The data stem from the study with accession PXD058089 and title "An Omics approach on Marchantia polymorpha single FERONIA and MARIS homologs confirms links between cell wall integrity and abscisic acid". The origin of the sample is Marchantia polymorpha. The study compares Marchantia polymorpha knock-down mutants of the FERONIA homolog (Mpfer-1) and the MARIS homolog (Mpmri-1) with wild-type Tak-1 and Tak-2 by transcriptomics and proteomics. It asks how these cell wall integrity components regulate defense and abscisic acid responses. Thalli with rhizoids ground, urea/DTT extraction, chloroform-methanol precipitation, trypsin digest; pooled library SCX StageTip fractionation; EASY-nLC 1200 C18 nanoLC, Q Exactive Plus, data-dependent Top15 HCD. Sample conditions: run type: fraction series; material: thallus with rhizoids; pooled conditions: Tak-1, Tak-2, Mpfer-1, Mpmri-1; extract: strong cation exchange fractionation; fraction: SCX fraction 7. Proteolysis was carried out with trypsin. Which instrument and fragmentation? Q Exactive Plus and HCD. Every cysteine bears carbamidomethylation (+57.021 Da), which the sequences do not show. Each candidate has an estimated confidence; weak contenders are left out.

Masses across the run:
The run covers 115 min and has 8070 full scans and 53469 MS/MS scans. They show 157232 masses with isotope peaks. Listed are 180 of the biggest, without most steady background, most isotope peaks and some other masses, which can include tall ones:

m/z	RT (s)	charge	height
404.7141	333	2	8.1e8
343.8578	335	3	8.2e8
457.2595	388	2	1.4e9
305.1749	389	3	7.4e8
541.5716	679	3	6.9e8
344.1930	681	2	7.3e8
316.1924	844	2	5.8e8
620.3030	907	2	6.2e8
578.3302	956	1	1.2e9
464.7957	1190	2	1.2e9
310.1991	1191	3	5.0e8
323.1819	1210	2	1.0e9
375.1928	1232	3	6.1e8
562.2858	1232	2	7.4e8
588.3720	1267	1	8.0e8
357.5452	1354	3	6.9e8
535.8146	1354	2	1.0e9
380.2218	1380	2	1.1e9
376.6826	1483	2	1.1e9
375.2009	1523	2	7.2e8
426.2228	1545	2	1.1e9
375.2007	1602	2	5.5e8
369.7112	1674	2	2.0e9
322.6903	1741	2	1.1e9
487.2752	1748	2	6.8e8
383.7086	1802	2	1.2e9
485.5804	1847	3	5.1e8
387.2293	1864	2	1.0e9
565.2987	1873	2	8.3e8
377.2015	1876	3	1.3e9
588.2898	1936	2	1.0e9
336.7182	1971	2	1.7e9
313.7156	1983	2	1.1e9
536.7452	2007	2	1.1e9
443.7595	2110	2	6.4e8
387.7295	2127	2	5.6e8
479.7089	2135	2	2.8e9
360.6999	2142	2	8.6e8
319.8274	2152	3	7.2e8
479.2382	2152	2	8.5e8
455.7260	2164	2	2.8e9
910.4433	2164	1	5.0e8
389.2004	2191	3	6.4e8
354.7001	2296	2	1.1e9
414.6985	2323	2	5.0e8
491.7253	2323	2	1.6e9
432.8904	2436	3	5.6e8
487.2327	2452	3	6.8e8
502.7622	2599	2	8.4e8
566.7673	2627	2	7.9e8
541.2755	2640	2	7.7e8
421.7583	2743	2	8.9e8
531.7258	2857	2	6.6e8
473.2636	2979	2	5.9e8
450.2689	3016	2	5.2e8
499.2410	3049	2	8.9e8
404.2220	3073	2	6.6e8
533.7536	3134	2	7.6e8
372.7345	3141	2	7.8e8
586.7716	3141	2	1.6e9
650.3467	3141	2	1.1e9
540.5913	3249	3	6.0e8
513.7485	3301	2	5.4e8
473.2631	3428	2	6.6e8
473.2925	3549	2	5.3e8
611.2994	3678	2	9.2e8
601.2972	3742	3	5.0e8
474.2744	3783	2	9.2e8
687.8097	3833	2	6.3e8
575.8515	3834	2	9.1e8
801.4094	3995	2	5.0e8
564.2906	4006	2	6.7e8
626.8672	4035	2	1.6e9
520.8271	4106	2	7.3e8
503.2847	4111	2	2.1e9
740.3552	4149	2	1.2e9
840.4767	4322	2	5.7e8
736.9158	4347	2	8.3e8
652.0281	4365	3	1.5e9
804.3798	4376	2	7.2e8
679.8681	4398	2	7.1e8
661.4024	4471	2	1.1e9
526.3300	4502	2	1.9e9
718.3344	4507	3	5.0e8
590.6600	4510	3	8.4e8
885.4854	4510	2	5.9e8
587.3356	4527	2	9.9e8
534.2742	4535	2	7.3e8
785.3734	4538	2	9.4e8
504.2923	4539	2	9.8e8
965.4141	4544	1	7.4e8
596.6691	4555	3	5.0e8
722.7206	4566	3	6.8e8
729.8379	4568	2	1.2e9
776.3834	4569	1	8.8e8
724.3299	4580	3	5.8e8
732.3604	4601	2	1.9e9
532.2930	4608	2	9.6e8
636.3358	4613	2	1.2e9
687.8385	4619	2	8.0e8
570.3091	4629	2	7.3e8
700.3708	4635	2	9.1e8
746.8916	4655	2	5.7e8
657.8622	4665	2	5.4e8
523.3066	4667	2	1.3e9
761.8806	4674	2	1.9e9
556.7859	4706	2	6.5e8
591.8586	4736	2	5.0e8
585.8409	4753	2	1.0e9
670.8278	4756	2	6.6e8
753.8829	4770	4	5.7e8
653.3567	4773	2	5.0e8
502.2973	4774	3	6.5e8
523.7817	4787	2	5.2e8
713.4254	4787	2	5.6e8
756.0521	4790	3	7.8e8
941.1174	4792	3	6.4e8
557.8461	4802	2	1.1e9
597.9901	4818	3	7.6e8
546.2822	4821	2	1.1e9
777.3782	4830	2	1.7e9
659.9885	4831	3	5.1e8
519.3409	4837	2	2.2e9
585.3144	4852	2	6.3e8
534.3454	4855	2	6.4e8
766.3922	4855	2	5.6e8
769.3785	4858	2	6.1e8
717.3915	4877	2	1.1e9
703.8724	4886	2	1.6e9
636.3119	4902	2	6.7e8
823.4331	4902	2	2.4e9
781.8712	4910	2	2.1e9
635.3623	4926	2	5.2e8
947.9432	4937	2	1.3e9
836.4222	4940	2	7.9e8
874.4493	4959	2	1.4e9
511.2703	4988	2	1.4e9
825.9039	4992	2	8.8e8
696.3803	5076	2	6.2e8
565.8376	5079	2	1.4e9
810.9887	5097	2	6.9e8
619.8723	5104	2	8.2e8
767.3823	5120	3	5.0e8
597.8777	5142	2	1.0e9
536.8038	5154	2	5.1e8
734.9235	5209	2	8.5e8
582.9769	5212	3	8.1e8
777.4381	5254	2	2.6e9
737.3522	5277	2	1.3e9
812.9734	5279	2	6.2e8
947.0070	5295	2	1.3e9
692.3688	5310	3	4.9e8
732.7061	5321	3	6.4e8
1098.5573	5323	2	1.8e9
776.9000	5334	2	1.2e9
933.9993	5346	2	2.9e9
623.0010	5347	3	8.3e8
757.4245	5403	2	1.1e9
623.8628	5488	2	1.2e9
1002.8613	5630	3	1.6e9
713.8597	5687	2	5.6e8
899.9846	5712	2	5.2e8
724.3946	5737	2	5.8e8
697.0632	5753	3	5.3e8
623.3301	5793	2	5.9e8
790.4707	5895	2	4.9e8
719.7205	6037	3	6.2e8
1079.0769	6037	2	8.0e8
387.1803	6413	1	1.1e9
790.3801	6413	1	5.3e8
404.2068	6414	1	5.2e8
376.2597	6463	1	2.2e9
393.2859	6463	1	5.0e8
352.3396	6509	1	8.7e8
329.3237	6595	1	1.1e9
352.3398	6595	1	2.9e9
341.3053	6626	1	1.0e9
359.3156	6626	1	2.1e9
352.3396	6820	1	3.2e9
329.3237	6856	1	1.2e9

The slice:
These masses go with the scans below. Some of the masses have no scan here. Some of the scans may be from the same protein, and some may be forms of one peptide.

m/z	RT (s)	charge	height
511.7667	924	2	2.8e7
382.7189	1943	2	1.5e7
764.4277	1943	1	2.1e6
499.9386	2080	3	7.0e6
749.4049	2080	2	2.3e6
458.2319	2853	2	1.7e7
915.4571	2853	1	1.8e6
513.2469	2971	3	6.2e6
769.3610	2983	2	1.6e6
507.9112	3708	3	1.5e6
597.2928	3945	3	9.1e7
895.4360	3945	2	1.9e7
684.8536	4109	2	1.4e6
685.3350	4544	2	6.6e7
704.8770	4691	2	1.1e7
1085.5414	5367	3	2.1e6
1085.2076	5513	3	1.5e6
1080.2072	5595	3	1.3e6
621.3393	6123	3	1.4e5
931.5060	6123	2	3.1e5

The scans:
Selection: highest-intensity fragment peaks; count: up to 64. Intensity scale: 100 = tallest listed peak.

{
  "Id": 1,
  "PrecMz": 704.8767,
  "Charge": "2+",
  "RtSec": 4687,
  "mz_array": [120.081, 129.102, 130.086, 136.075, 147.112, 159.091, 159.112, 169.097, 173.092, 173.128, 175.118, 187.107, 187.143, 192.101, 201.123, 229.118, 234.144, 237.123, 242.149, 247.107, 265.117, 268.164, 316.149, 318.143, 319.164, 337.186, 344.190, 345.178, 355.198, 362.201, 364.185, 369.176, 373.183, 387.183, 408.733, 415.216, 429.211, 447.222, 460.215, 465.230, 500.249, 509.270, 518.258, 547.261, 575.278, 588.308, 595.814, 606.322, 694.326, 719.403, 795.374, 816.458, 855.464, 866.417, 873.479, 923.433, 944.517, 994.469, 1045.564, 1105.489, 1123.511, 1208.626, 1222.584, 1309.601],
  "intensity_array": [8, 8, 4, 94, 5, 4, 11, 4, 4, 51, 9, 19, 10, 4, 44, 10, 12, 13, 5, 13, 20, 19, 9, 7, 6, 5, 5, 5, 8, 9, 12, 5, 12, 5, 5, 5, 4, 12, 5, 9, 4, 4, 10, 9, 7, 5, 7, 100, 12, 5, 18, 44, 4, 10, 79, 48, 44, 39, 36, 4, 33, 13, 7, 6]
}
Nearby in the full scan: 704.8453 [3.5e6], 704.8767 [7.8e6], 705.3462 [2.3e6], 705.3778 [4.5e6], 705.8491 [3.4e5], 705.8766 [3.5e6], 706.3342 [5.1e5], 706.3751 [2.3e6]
What each peak is: 147.11 -> y1 +K, 234.14 -> y2 +S, 362.20 -> y3 +Q, 509.27 -> y4 +F, 606.32 -> y5 +P, 719.40 -> y6 +L, 816.46 -> y7 +P, 408.73 -> y7^2, 873.48 -> y8 +G, 944.52 -> y9 +A, 1045.56 -> y10 +T, 1208.63 -> y11 +Y, 201.12 -> b2 +SL, 364.19 -> b3 +Y, 465.23 -> b4 +T, 129.10 -> y1-18, 130.09 -> y1-17, 344.19 -> y3-18, 345.18 -> y3-17, 588.31 -> y5-18, 855.46 -> y8-18, 595.81 -> y11-18^2, 447.22 -> b4-18, 518.26 -> b5-18, 575.28 -> b6-18, 173.13 -> a2, 173.09 -> int(TA), 237.12 -> int(YT-28), 247.11 -> int(YT-18), 265.12 -> int(YT), 268.16 -> int(GPL), 373.18 -> int(PFQ), 460.22 -> int(PFQS), 120.08 -> F immonium, 136.08 -> Y immonium
Peptide: SLYTAGPLPFQSK (confidence 99%)
Probably co-isolated: VSVEAGATFGWER [z=2] - 175.12 -> y1, 187.11 -> b2, 415.22 -> b4, 547.26 -> y4, 694.33 -> y5, 795.37 -> y6, 866.42 -> y7, 923.43 -> y8, 994.47 -> y9, 1123.51 -> y10, 1222.58 -> y11

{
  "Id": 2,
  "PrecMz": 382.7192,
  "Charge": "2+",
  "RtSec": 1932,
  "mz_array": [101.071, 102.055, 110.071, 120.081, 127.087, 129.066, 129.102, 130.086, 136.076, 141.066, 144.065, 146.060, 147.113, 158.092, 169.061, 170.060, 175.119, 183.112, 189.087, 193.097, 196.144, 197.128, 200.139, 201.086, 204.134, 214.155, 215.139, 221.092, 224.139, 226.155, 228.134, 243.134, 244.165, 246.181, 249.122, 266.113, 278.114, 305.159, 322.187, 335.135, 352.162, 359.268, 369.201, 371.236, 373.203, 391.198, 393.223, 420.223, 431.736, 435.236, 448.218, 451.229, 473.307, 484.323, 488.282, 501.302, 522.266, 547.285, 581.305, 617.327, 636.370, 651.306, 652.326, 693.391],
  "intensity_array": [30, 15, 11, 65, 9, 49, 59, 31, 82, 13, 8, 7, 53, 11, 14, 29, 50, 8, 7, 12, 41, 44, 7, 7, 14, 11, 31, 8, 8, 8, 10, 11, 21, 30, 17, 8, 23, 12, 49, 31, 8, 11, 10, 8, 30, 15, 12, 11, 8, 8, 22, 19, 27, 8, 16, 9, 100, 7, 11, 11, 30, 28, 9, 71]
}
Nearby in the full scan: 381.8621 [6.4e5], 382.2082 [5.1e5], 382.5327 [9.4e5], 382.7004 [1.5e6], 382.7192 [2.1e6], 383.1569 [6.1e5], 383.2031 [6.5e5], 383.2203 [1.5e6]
What each peak is: 147.11 -> y1 +K, 246.18 -> y2 +V, 359.27 -> y3 +L, 473.31 -> y4 +N, 636.37 -> y5 +Y, 693.39 -> y6 +G, 129.07 -> b2 +AG, 129.10 -> y1-18, 130.09 -> y1-17, 101.07 -> a2, 335.14 -> int(GYN), 391.20 -> int(YNL), 448.22 -> int(GYNL), 136.08 -> Y immonium
Peptide: AGYNLVK (confidence 99%)

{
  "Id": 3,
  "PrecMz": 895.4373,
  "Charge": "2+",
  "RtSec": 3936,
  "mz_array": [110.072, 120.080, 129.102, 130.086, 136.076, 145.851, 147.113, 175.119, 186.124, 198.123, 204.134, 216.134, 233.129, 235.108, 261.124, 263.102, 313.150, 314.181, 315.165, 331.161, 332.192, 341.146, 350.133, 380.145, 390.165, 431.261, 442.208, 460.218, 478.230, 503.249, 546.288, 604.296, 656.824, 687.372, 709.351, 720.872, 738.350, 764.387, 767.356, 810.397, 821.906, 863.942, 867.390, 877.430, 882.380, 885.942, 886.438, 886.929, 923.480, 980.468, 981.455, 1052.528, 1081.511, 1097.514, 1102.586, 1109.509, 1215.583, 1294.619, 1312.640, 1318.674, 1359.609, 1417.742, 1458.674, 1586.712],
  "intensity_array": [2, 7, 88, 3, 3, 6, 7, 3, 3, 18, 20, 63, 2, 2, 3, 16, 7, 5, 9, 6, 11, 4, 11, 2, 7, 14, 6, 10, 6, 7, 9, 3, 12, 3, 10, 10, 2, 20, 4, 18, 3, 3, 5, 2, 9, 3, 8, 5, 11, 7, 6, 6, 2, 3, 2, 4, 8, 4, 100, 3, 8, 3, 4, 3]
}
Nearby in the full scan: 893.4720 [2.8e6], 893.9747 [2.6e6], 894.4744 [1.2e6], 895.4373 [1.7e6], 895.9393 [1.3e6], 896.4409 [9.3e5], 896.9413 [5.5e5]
What each peak is: 147.11 -> y1 +K, 204.13 -> y2 +G, 332.19 -> y3 +Q, 431.26 -> y4 +V, 546.29 -> y5 +D, 709.35 -> y6 +Y, 810.40 -> y7 +T, 923.48 -> y8 +I, 1052.53 -> y9 +E, 1215.58 -> y10 +Y, 1312.64 -> y11 +P, 656.82 -> y11^2, 720.87 -> y12^2 +K, 764.39 -> y13^2 +S, 821.91 -> y14^2 +D, 263.10 -> b2 +FD, 350.13 -> b3 +S, 478.23 -> b4 +K, 738.35 -> b6 +PY, 867.39 -> b7 +E, 980.47 -> b8 +I, 1081.51 -> b9 +T, 1359.61 -> b11 +YD, 1458.67 -> b12 +V, 129.10 -> y1-18, 130.09 -> y1-17, 186.12 -> y2-18, 314.18 -> y3-18, 315.17 -> y3-17, 1294.62 -> y11-18, 460.22 -> b4-18, 235.11 -> a2, 886.44 -> p-18^2, 886.93 -> p-17^2, 198.12 -> int(SK-18), 216.13 -> int(SK), 233.13 -> int(PY-28), 261.12 -> int(PY), 313.15 -> int(DSK-18), 331.16 -> int(DSK), 380.15 -> int(TYD), 390.17 -> int(PYE), 503.25 -> int(PYEI), 604.30 -> int(PYEIT), 767.36 -> int(PYEITY), 120.08 -> F immonium, 136.08 -> Y immonium
Peptide: FDSKPYEITYDVQGK (confidence 99%)

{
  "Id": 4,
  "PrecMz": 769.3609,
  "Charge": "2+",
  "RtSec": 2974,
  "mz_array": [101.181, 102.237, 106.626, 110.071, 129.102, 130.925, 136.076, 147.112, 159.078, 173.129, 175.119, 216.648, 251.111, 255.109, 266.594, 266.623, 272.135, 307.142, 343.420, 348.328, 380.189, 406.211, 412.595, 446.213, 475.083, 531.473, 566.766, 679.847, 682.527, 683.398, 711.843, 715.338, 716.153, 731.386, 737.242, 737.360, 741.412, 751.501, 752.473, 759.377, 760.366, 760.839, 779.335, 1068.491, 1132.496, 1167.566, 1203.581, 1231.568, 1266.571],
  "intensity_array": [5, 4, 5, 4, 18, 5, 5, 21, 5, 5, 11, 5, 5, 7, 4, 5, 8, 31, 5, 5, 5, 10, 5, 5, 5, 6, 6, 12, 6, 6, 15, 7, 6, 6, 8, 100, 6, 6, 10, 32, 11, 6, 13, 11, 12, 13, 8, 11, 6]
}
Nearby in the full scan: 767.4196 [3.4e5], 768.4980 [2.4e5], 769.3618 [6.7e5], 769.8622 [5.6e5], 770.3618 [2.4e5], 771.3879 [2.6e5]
What each peak is: 147.11 -> y1 +K, 307.14 -> y2 +C, 406.21 -> y3 +V, 779.34 -> y6 +PM(+15.99)E, 1266.57 -> y10, 711.84 -> y11^2 +R, 272.14 -> b2 +DR, 759.38 -> b6, 380.19 -> b6^2, 1132.50 -> b9 +PM(+15.99)E, 566.77 -> b9^2, 1231.57 -> b10 +V, 129.10 -> y1-18, 715.34 -> y6-64, 679.85 -> y11-64^2, 255.11 -> b2-17, 1167.57 -> b10-64, 1203.58 -> a10, 737.36 -> p-64^2, 760.37 -> p-18^2, 760.84 -> p-17^2, 136.08 -> Y immonium
Peptide: DRPNYLPM(+15.99)EVCK (confidence 99%)

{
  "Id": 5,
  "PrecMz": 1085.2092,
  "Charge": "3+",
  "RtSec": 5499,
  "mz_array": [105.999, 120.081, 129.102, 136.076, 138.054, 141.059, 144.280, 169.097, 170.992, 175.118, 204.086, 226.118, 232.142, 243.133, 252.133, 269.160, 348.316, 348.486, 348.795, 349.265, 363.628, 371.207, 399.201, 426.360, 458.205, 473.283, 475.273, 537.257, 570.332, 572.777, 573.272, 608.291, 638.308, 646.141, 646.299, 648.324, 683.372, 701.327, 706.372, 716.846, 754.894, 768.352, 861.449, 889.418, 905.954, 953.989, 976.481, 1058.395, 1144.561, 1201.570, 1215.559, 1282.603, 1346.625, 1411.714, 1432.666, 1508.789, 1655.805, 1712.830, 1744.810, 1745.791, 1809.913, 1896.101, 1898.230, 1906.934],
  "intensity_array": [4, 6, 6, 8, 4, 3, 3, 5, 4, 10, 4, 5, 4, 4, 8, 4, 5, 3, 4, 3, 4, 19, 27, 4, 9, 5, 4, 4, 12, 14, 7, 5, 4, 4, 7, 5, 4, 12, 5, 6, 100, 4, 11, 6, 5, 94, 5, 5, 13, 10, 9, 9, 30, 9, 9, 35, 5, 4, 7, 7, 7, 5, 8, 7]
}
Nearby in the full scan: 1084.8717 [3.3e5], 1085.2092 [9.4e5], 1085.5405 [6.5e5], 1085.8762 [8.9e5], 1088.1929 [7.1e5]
What each peak is: 175.12 -> y1 +R, 232.14 -> y2 +G, 473.28 -> y4 +QL, 570.33 -> y5 +P, 861.45 -> y7 +QY, 976.48 -> y8 +D, 1411.71 -> y13, 706.37 -> y13^2, 1508.79 -> y14 +P, 754.89 -> y14^2, 1809.91 -> y17 +PGF, 953.99 -> y18^2 +P, 701.33 -> b7, 537.26 -> b10^2 +PFQ, 1144.56 -> b11 +A, 572.78 -> b11^2, 1215.56 -> b12 +A, 608.29 -> b12^2, 1346.63 -> b13 +M, 1744.81 -> b17, 226.12 -> b2-18, 169.10 -> int(PA), 252.13 -> int(PPG), 399.20 -> int(PPGF), 458.21 -> int(PM(+15.99)GGV), 646.30 -> int(PFQAAM), 120.08 -> F immonium, 136.08 -> Y immonium
Peptide: DKPM(+15.99)GGVPFQAAMPPGFPPLGPADQYPQLGR via the M+1 peak (confidence 85%); anything else (confidence 15%)

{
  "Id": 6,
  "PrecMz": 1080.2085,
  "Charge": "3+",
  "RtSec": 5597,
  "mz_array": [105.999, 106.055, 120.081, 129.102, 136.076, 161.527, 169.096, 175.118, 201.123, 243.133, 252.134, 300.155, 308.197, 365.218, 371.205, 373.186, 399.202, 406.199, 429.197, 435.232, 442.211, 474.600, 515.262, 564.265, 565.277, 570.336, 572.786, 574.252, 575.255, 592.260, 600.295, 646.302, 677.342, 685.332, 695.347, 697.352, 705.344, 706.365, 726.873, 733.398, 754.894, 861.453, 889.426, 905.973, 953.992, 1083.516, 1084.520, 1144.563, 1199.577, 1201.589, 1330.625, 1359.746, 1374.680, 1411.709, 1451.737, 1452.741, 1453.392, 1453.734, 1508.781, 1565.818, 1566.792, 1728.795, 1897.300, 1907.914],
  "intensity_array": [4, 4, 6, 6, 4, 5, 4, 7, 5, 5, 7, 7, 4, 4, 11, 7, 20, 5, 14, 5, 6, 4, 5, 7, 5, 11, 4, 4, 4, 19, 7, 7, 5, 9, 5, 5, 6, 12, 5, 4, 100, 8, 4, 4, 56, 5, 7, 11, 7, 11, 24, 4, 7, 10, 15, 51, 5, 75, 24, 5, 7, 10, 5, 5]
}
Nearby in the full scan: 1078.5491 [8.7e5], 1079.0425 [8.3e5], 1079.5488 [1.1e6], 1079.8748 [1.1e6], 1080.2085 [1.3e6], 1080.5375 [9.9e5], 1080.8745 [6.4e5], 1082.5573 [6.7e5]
What each peak is: 175.12 -> y1 +R, 570.34 -> y5, 733.40 -> y6 +Y, 861.45 -> y7 +Q, 1144.56 -> y10 +PAD, 572.79 -> y10^2, 1201.59 -> y11 +G, 1411.71 -> y13 +PL, 706.37 -> y13^2, 1508.78 -> y14 +P, 754.89 -> y14^2, 953.99 -> y18^2, 685.33 -> b7, 1199.58 -> b12, 600.30 -> b12^2, 1330.63 -> b13 +M, 1728.80 -> b17, 515.26 -> y9-18^2, 697.35 -> y13-18^2, 1374.68 -> y27-17^2, 705.34 -> b14-18^2, 169.10 -> int(PA), 252.13 -> int(PPG), 308.20 -> int(PPL), 365.22 -> int(PPLG), 373.19 -> int(PFQ), 399.20 -> int(PPGF), 442.21 -> int(PMGGV), 646.30 -> int(PFQAAM), 120.08 -> F immonium, 136.08 -> Y immonium
Peptide: DKPMGGVPFQAAMPPGFPPLGPADQYPQLGR via the M+2 peak (confidence 90%)

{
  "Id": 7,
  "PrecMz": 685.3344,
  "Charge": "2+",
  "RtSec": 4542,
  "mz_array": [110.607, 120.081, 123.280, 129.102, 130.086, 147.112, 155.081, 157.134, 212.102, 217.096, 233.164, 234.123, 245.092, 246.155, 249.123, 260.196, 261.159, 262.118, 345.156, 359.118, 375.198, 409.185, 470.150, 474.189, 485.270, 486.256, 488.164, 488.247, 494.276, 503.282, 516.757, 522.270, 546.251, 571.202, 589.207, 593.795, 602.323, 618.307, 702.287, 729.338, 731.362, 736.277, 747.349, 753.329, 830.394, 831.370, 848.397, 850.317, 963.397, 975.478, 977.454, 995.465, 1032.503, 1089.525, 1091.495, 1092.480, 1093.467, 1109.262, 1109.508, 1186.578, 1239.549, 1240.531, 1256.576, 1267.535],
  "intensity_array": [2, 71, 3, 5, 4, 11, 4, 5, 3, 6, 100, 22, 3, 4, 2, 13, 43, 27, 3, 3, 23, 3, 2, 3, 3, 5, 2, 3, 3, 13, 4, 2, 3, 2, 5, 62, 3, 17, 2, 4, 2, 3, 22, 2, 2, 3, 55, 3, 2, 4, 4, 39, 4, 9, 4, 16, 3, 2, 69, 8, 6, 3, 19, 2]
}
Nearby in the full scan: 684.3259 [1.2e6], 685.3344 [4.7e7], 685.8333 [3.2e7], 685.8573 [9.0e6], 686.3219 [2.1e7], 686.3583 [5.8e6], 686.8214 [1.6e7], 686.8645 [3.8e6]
What each peak is: 147.11 -> y1 +K, 260.20 -> y2 +L, 503.28 -> y4 +QD, 618.31 -> y5 +D, 747.35 -> y6 +E, 848.40 -> y7 +T, 1109.51 -> y9 +NF, 1256.58 -> y10 +F, 261.16 -> b2 +IF, 375.20 -> b3 +N, 522.27 -> b4 +F, 129.10 -> y1-18, 130.09 -> y1-17, 485.27 -> y4-18, 486.26 -> y4-17, 729.34 -> y6-18, 830.39 -> y7-18, 831.37 -> y7-17, 1091.50 -> y9-18, 546.25 -> y9-18^2, 1239.55 -> y10-17, 233.16 -> a2, 494.28 -> a4, 234.12 -> int(FN-28), 249.12 -> int(FT), 262.12 -> int(FN), 359.12 -> int(DQD), 409.19 -> int(FNF), 488.16 -> int(EDQD), 120.08 -> F immonium
Peptide: IFNFTEDQDLK (confidence 99%)
Probably co-isolated: AIPGGPFENLEAR [z=2] - 246.16 -> y2, 602.32 -> y5, 731.36 -> y6, 1032.50 -> y9, 1089.53 -> y10, 1186.58 -> y11

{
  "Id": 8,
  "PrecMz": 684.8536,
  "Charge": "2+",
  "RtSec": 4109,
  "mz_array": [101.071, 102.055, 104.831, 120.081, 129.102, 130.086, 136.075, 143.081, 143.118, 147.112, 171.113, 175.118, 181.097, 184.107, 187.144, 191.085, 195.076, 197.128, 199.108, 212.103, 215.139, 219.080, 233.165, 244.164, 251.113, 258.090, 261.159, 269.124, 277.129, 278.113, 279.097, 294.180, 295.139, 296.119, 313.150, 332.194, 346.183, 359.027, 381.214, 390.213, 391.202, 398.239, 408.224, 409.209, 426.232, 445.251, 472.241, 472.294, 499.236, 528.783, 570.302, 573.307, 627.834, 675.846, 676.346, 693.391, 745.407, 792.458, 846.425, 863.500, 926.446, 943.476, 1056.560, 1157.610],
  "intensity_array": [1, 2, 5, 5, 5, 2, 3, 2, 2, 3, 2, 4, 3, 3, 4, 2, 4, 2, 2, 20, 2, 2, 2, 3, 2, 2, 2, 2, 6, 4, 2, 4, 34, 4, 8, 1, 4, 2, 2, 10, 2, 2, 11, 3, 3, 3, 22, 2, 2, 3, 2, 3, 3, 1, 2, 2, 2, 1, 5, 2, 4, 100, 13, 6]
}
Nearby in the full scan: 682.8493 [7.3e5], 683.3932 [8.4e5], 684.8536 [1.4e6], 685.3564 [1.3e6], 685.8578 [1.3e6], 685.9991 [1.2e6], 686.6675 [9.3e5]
What each peak is: 175.12 -> y1 +R, 346.18 -> y3 +GN, 445.25 -> y4 +V, 573.31 -> y5 +Q, 846.43 -> y7 +CL, 943.48 -> y8 +P, 472.24 -> y8^2, 1056.56 -> y9 +L, 528.78 -> y9^2, 1157.61 -> y10 +T, 627.83 -> y11^2 +P, 212.10 -> b2 +NP, 313.15 -> b3 +T, 426.23 -> b4 +L, 926.45 -> y8-17, 570.30 -> y10-18^2, 195.08 -> b2-17, 295.14 -> b3-18, 408.22 -> b4-18, 409.21 -> b4-17, 184.11 -> a2, 398.24 -> a4, 675.85 -> p-18^2, 676.35 -> p-17^2, 171.11 -> int(PT-28), 181.10 -> int(PT-18), 187.14 -> int(TL-28), 197.13 -> int(TL-18), 199.11 -> int(PT), 215.14 -> int(TL), 258.09 -> int(PC), 499.24 -> int(PCLQ), 101.07 -> Q immonium
Peptide: NPTLPCLQVGNR (confidence 99%)

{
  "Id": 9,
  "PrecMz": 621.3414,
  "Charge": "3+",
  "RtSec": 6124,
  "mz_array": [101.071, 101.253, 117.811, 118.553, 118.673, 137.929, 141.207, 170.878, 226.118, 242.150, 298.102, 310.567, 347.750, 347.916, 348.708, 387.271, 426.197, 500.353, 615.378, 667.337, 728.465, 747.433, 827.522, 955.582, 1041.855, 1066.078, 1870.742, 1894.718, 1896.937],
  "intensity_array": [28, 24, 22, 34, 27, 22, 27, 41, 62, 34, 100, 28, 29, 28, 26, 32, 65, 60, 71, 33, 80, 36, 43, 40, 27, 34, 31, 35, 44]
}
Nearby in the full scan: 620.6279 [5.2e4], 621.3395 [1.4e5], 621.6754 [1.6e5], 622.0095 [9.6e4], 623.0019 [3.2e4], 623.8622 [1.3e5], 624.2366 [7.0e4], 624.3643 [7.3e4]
What each peak is: 387.27 -> y3 +VLR, 500.35 -> y4 +I, 615.38 -> y5 +D, 728.47 -> y6 +L, 827.52 -> y7 +V, 955.58 -> y8 +Q, 747.43 -> y13^2, 298.10 -> b3 +(-17.03)-QAD, 426.20 -> int(APQE), 667.34 -> int(PQEALQ), 101.07 -> Q immonium
Peptide: (-17.03)-QADAPQEALQVLDIVLR (confidence 99%)

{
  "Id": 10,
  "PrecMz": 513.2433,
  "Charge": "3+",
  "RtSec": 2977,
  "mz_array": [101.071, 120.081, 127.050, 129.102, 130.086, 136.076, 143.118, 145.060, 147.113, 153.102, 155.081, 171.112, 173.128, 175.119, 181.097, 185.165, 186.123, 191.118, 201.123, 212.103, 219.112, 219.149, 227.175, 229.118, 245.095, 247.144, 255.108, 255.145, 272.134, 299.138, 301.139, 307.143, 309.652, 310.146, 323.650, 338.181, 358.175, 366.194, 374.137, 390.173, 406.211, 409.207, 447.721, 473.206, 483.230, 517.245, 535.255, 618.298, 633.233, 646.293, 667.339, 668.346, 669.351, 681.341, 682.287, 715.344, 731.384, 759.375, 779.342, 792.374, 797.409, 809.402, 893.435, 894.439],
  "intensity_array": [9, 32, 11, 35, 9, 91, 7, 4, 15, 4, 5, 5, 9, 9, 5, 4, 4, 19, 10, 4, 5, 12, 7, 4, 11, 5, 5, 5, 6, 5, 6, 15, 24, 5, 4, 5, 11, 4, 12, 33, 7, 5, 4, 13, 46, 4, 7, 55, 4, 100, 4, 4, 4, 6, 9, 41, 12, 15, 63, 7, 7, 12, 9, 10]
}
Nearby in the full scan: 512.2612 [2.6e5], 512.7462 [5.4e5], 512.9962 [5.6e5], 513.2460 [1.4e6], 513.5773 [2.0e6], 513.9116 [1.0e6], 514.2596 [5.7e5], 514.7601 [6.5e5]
The same neutral mass as scan 4, at another charge and at about the same time. Recurring here: scan 4's b2, b6, y1, y2, y3 and y6.
What each peak is: 147.11 -> y1 +K, 307.14 -> y2 +C, 406.21 -> y3 +V, 535.26 -> y4 +E, 682.29 -> y5 +M(+15.99), 779.34 -> y6 +P, 390.17 -> y6^2, 272.13 -> b2 +DR, 483.23 -> b4 +PN, 646.29 -> b5 +Y, 323.65 -> b5^2, 759.38 -> b6 +L, 129.10 -> y1-18, 130.09 -> y1-17, 517.25 -> y4-18, 715.34 -> y6-64, 358.18 -> y6-64^2, 255.11 -> b2-17, 618.30 -> a5, 731.38 -> a6, 201.12 -> int(EV-28), 212.10 -> int(PN), 229.12 -> int(EV), 245.10 -> int(PM(+15.99)), 374.14 -> int(PM(+15.99)E), 473.21 -> int(PM(+15.99)EV), 633.23 -> int(PM(+15.99)EVC), 136.08 -> Y immonium
Peptide: DRPNYLPM(+15.99)EVCK (confidence 99%)

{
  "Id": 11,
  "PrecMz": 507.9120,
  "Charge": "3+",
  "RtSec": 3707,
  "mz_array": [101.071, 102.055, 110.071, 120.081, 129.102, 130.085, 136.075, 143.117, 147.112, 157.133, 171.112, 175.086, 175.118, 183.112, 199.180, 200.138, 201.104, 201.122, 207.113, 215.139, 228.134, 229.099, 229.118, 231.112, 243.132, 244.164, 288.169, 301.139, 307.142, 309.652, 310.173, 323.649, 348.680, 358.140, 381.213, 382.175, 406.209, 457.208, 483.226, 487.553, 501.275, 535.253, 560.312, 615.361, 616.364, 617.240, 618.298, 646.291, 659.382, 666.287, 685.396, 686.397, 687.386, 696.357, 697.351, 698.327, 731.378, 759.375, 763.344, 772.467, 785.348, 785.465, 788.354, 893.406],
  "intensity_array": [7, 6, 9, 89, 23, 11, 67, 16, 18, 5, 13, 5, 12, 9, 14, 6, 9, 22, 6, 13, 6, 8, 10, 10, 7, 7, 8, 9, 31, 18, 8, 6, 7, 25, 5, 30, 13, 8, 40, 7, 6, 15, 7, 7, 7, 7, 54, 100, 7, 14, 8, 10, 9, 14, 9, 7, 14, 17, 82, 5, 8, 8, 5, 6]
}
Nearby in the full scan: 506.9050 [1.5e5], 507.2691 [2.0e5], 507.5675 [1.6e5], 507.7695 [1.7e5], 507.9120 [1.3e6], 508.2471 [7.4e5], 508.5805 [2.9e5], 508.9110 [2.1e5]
Relative to scan 4, the neutral mass is about 15.99 Da lighter. The peaks in common include that scan's b6, y1, y2 and y3. Shifted by that mass: scan 4's y6 to 763.34.
What each peak is: 147.11 -> y1 +K, 307.14 -> y2 +C, 406.21 -> y3 +V, 535.25 -> y4 +E, 666.29 -> y5 +M, 763.34 -> y6 +P, 382.18 -> y6^2, 483.23 -> b4, 646.29 -> b5 +Y, 323.65 -> b5^2, 759.38 -> b6 +L, 129.10 -> y1-18, 130.09 -> y1-17, 618.30 -> a5, 731.38 -> a6, 201.10 -> int(PM-28), 201.12 -> int(EV-28), 229.10 -> int(PM), 229.12 -> int(EV), 358.14 -> int(PME), 457.21 -> int(PMEV), 617.24 -> int(PMEVC), 102.06 -> E immonium, 136.08 -> Y immonium
Peptide: DRPNYLPMEVCK (confidence 99%)

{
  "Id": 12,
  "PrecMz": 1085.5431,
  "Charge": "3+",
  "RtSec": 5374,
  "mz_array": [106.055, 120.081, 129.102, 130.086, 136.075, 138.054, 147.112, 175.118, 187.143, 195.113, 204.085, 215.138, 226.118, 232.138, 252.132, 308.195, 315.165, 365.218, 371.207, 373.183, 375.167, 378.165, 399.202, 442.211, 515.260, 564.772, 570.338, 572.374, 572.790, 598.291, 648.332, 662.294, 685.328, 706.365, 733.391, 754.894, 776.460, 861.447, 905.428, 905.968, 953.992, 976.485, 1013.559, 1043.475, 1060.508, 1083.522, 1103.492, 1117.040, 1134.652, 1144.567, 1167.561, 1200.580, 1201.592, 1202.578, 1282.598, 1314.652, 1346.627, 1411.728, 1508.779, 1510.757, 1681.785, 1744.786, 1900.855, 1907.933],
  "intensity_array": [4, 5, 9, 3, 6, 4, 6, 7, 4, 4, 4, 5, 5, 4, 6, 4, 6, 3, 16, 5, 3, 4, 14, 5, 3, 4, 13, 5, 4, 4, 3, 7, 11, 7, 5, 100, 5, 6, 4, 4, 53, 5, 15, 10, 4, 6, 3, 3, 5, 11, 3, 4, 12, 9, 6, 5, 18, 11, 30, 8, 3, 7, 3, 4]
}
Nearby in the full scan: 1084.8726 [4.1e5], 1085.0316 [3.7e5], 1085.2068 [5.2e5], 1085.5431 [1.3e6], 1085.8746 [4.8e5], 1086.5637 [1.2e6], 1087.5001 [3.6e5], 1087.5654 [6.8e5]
What each peak is: 175.12 -> y1 +R, 232.14 -> y2 +G, 570.34 -> y5 +PQL, 733.39 -> y6 +Y, 861.45 -> y7 +Q, 976.49 -> y8 +D, 1144.57 -> y10 +PA, 572.79 -> y10^2, 1201.59 -> y11 +G, 1411.73 -> y13 +PL, 706.37 -> y13^2, 1508.78 -> y14 +P, 754.89 -> y14^2, 953.99 -> y18^2, 685.33 -> b7, 564.77 -> b11^2, 1346.63 -> b13 +AM(+15.99), 1744.79 -> b17, 515.26 -> y9-18^2, 226.12 -> b2-18, 195.11 -> int(PP), 252.13 -> int(PPG), 308.20 -> int(PPL), 365.22 -> int(PPLG), 373.18 -> int(PFQ), 399.20 -> int(PPGF), 442.21 -> int(PMGGV), 662.29 -> int(PFQAAM(+15.99)), 120.08 -> F immonium, 136.08 -> Y immonium
Peptide: DKPMGGVPFQAAM(+15.99)PPGFPPLGPADQYPQLGR via the M+2 peak (confidence 90%)

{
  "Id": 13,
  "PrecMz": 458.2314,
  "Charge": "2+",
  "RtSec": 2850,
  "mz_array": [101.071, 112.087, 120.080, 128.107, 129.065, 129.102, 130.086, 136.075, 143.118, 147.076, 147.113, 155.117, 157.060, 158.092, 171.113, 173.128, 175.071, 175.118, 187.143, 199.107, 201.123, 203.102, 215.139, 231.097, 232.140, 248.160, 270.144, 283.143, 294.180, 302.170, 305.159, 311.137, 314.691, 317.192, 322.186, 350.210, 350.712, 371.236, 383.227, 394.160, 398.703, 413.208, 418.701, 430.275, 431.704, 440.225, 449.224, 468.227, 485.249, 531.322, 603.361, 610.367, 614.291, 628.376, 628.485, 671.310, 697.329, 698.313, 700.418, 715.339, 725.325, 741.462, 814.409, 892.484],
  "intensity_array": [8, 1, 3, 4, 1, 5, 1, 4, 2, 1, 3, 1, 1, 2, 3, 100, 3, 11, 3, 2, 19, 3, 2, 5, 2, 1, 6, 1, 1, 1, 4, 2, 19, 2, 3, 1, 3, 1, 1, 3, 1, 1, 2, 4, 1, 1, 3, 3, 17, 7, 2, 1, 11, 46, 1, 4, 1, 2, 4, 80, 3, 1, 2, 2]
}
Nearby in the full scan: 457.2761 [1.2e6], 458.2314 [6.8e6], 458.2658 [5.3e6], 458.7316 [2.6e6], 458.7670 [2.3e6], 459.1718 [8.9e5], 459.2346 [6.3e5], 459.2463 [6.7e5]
What each peak is: 175.12 -> y1 +R, 322.19 -> y2 +F, 485.25 -> y3 +Y, 614.29 -> y4 +E, 715.34 -> y5 +T, 814.41 -> y6 +V, 201.12 -> b2 +TV, 302.17 -> b3 +T, 158.09 -> y1-17, 305.16 -> y2-17, 468.23 -> y3-17, 697.33 -> y5-18, 698.31 -> y5-17, 398.70 -> y6-18^2, 173.13 -> a2, 449.22 -> p-18^2, 203.10 -> int(TE-28), 231.10 -> int(TE), 283.14 -> int(YF-28), 311.14 -> int(YF), 394.16 -> int(TEY), 112.09 -> R-17 immonium, 120.08 -> F immonium, 136.08 -> Y immonium
Peptide: TVTEYFR (confidence 99%)

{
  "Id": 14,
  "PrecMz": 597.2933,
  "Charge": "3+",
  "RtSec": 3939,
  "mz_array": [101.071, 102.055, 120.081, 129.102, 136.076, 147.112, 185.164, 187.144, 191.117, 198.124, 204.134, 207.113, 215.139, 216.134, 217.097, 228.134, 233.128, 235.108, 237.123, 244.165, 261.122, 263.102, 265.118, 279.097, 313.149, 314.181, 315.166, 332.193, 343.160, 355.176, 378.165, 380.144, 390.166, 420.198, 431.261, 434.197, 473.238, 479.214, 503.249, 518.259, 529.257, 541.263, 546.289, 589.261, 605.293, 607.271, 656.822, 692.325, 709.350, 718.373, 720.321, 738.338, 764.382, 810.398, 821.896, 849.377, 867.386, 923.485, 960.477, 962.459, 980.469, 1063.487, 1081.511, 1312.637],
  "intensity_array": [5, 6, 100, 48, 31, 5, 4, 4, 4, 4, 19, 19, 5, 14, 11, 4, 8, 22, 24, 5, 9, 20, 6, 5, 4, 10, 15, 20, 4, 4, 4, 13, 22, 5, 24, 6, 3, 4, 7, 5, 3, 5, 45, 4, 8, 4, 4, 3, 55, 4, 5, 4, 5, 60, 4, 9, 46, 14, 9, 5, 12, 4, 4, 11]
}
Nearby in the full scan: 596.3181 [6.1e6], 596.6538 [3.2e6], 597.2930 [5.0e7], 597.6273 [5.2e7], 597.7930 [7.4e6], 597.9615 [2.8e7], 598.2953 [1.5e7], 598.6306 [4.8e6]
The same neutral mass as scan 3, at another charge and at about the same time. The peaks in common include scan 3's y5, y6, y7, y8, y11, y11^2, y13^2 and y14^2.
What each peak is: 147.11 -> y1 +K, 204.13 -> y2 +G, 332.19 -> y3 +Q, 431.26 -> y4 +V, 216.13 -> y4^2, 546.29 -> y5 +D, 709.35 -> y6 +Y, 355.18 -> y6^2, 810.40 -> y7 +T, 923.49 -> y8 +I, 1312.64 -> y11 +PYE, 656.82 -> y11^2, 764.38 -> y13^2 +SK, 821.90 -> y14^2 +D, 263.10 -> b2 +FD, 738.34 -> b6, 867.39 -> b7 +E, 434.20 -> b7^2, 980.47 -> b8 +I, 1081.51 -> b9 +T, 541.26 -> b9^2, 129.10 -> y1-18, 314.18 -> y3-18, 315.17 -> y3-17, 529.26 -> y5-17, 692.33 -> y6-17, 849.38 -> b7-18, 962.46 -> b8-18, 235.11 -> a2, 187.14 -> int(IT-28), 215.14 -> int(IT), 228.13 -> int(VQ), 233.13 -> int(PY-28), 237.12 -> int(TY-28), 261.12 -> int(PY), 265.12 -> int(TY), 279.10 -> int(YD), 343.16 -> int(DVQ), 378.17 -> int(YDV), 380.14 -> int(TYD), 390.17 -> int(PYE), 479.21 -> int(TYDV), 503.25 -> int(PYEI), 518.26 -> int(KPYE), 101.07 -> Q immonium, 102.06 -> E immonium, 120.08 -> F immonium, 136.08 -> Y immonium
Peptide: FDSKPYEITYDVQGK (confidence 99%)

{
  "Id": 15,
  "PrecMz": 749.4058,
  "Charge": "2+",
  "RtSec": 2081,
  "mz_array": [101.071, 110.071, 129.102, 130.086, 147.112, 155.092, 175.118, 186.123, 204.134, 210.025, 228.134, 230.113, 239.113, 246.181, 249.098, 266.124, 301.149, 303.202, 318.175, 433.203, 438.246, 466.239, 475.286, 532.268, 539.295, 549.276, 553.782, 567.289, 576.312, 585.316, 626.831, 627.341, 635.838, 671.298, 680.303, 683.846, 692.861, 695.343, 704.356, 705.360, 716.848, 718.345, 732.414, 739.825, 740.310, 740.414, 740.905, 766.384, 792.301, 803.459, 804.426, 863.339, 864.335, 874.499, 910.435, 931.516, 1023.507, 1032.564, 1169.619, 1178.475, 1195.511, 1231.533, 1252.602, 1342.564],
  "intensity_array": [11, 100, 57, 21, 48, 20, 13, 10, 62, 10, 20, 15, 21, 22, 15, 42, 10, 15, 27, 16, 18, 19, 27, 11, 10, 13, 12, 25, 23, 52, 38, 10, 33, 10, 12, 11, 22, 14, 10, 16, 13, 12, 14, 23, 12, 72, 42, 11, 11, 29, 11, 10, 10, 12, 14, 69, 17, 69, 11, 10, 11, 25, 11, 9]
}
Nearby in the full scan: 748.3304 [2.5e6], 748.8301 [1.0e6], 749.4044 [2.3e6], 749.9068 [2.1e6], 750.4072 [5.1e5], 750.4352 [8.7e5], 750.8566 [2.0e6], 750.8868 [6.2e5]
What each peak is: 147.11 -> y1 +K, 246.18 -> y2 +V, 475.29 -> y4 +TQ, 732.41 -> y7 +SGI, 803.46 -> y8 +A, 874.50 -> y9 +A, 931.52 -> y10 +G, 1032.56 -> y11 +T, 1169.62 -> y12 +H, 585.32 -> y12^2, 635.84 -> y13^2 +T, 692.86 -> y14^2 +N, 228.13 -> b2 +LN, 466.24 -> b4 +TH, 567.29 -> b5 +T, 695.34 -> b7 +GA, 766.38 -> b8 +A, 910.44 -> b10 +SG, 1023.51 -> b11 +I, 129.10 -> y1-18, 130.09 -> y1-17, 576.31 -> y12-18^2, 626.83 -> y13-18^2, 683.85 -> y14-18^2, 549.28 -> b5-18, 553.78 -> b12-18^2, 438.25 -> a4, 539.30 -> a5, 230.11 -> int(TQ), 239.11 -> int(TH), 301.15 -> int(TGAA), 101.07 -> Q immonium, 110.07 -> H immonium
Peptide: LNTHTGAASGITQVK (confidence 99%)

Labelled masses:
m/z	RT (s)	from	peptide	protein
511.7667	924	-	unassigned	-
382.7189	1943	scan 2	AGYNLVK	Uncharacterized protein (A0A176VBT1)
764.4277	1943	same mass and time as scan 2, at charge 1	AGYNLVK	Uncharacterized protein (A0A176VBT1)
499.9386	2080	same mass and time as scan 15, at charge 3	LNTHTGAASGITQVK	Uncharacterized protein (A0A176VBT1)
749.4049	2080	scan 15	LNTHTGAASGITQVK	Uncharacterized protein (A0A176VBT1)
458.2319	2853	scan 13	TVTEYFR	Uncharacterized protein (A0AAF6ARF9)
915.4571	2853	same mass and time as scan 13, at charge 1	TVTEYFR	Uncharacterized protein (A0AAF6ARF9)
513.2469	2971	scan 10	DRPNYLPM(+15.99)EVCK	Uncharacterized protein (A0AAF6ARF9)
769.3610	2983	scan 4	DRPNYLPM(+15.99)EVCK	Uncharacterized protein (A0AAF6ARF9)
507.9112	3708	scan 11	DRPNYLPMEVCK	Uncharacterized protein (A0AAF6ARF9)
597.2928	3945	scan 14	FDSKPYEITYDVQGK	Uncharacterized protein (A0A176VBT1)
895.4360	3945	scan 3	FDSKPYEITYDVQGK	Uncharacterized protein (A0A176VBT1)
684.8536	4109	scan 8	NPTLPCLQVGNR	Uncharacterized protein (A0AAF6ARF9)
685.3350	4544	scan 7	IFNFTEDQDLK	Uncharacterized protein (A0A176VBT1)
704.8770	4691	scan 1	SLYTAGPLPFQSK	Uncharacterized protein (A0AAF6ARF9)
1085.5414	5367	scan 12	DKPMGGVPFQAAM(+15.99)PPGFPPLGPADQYPQLGR via the M+2 peak	Uncharacterized protein (A0AAF6ARF9)
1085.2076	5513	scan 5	DKPM(+15.99)GGVPFQAAMPPGFPPLGPADQYPQLGR via the M+1 peak	Uncharacterized protein (A0AAF6ARF9)
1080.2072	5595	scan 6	DKPMGGVPFQAAMPPGFPPLGPADQYPQLGR via the M+2 peak	Uncharacterized protein (A0AAF6ARF9)
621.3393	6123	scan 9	(-17.03)-QADAPQEALQVLDIVLR	Uncharacterized protein (A0AAF6ARF9)
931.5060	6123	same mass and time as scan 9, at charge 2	(-17.03)-QADAPQEALQVLDIVLR	Uncharacterized protein (A0AAF6ARF9)

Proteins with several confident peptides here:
- Scans 1, 4, 5, 6, 8, 9, 10, 11, 12 and 13: 6 peptides of Uncharacterized protein (Mp_1g18110, A0AAF6ARF9). These scans cover residues 141-171, 312-324, 369-385, 518-524 and 533-556 of its 1109 residues.
- Scans 2, 3, 7, 14 and 15: 4 peptides of Uncharacterized protein (AXG93_2727s1350, A0A176VBT1). These scans cover residues 36-50, 67-81, 121-131 and 134-140 of its 168 residues.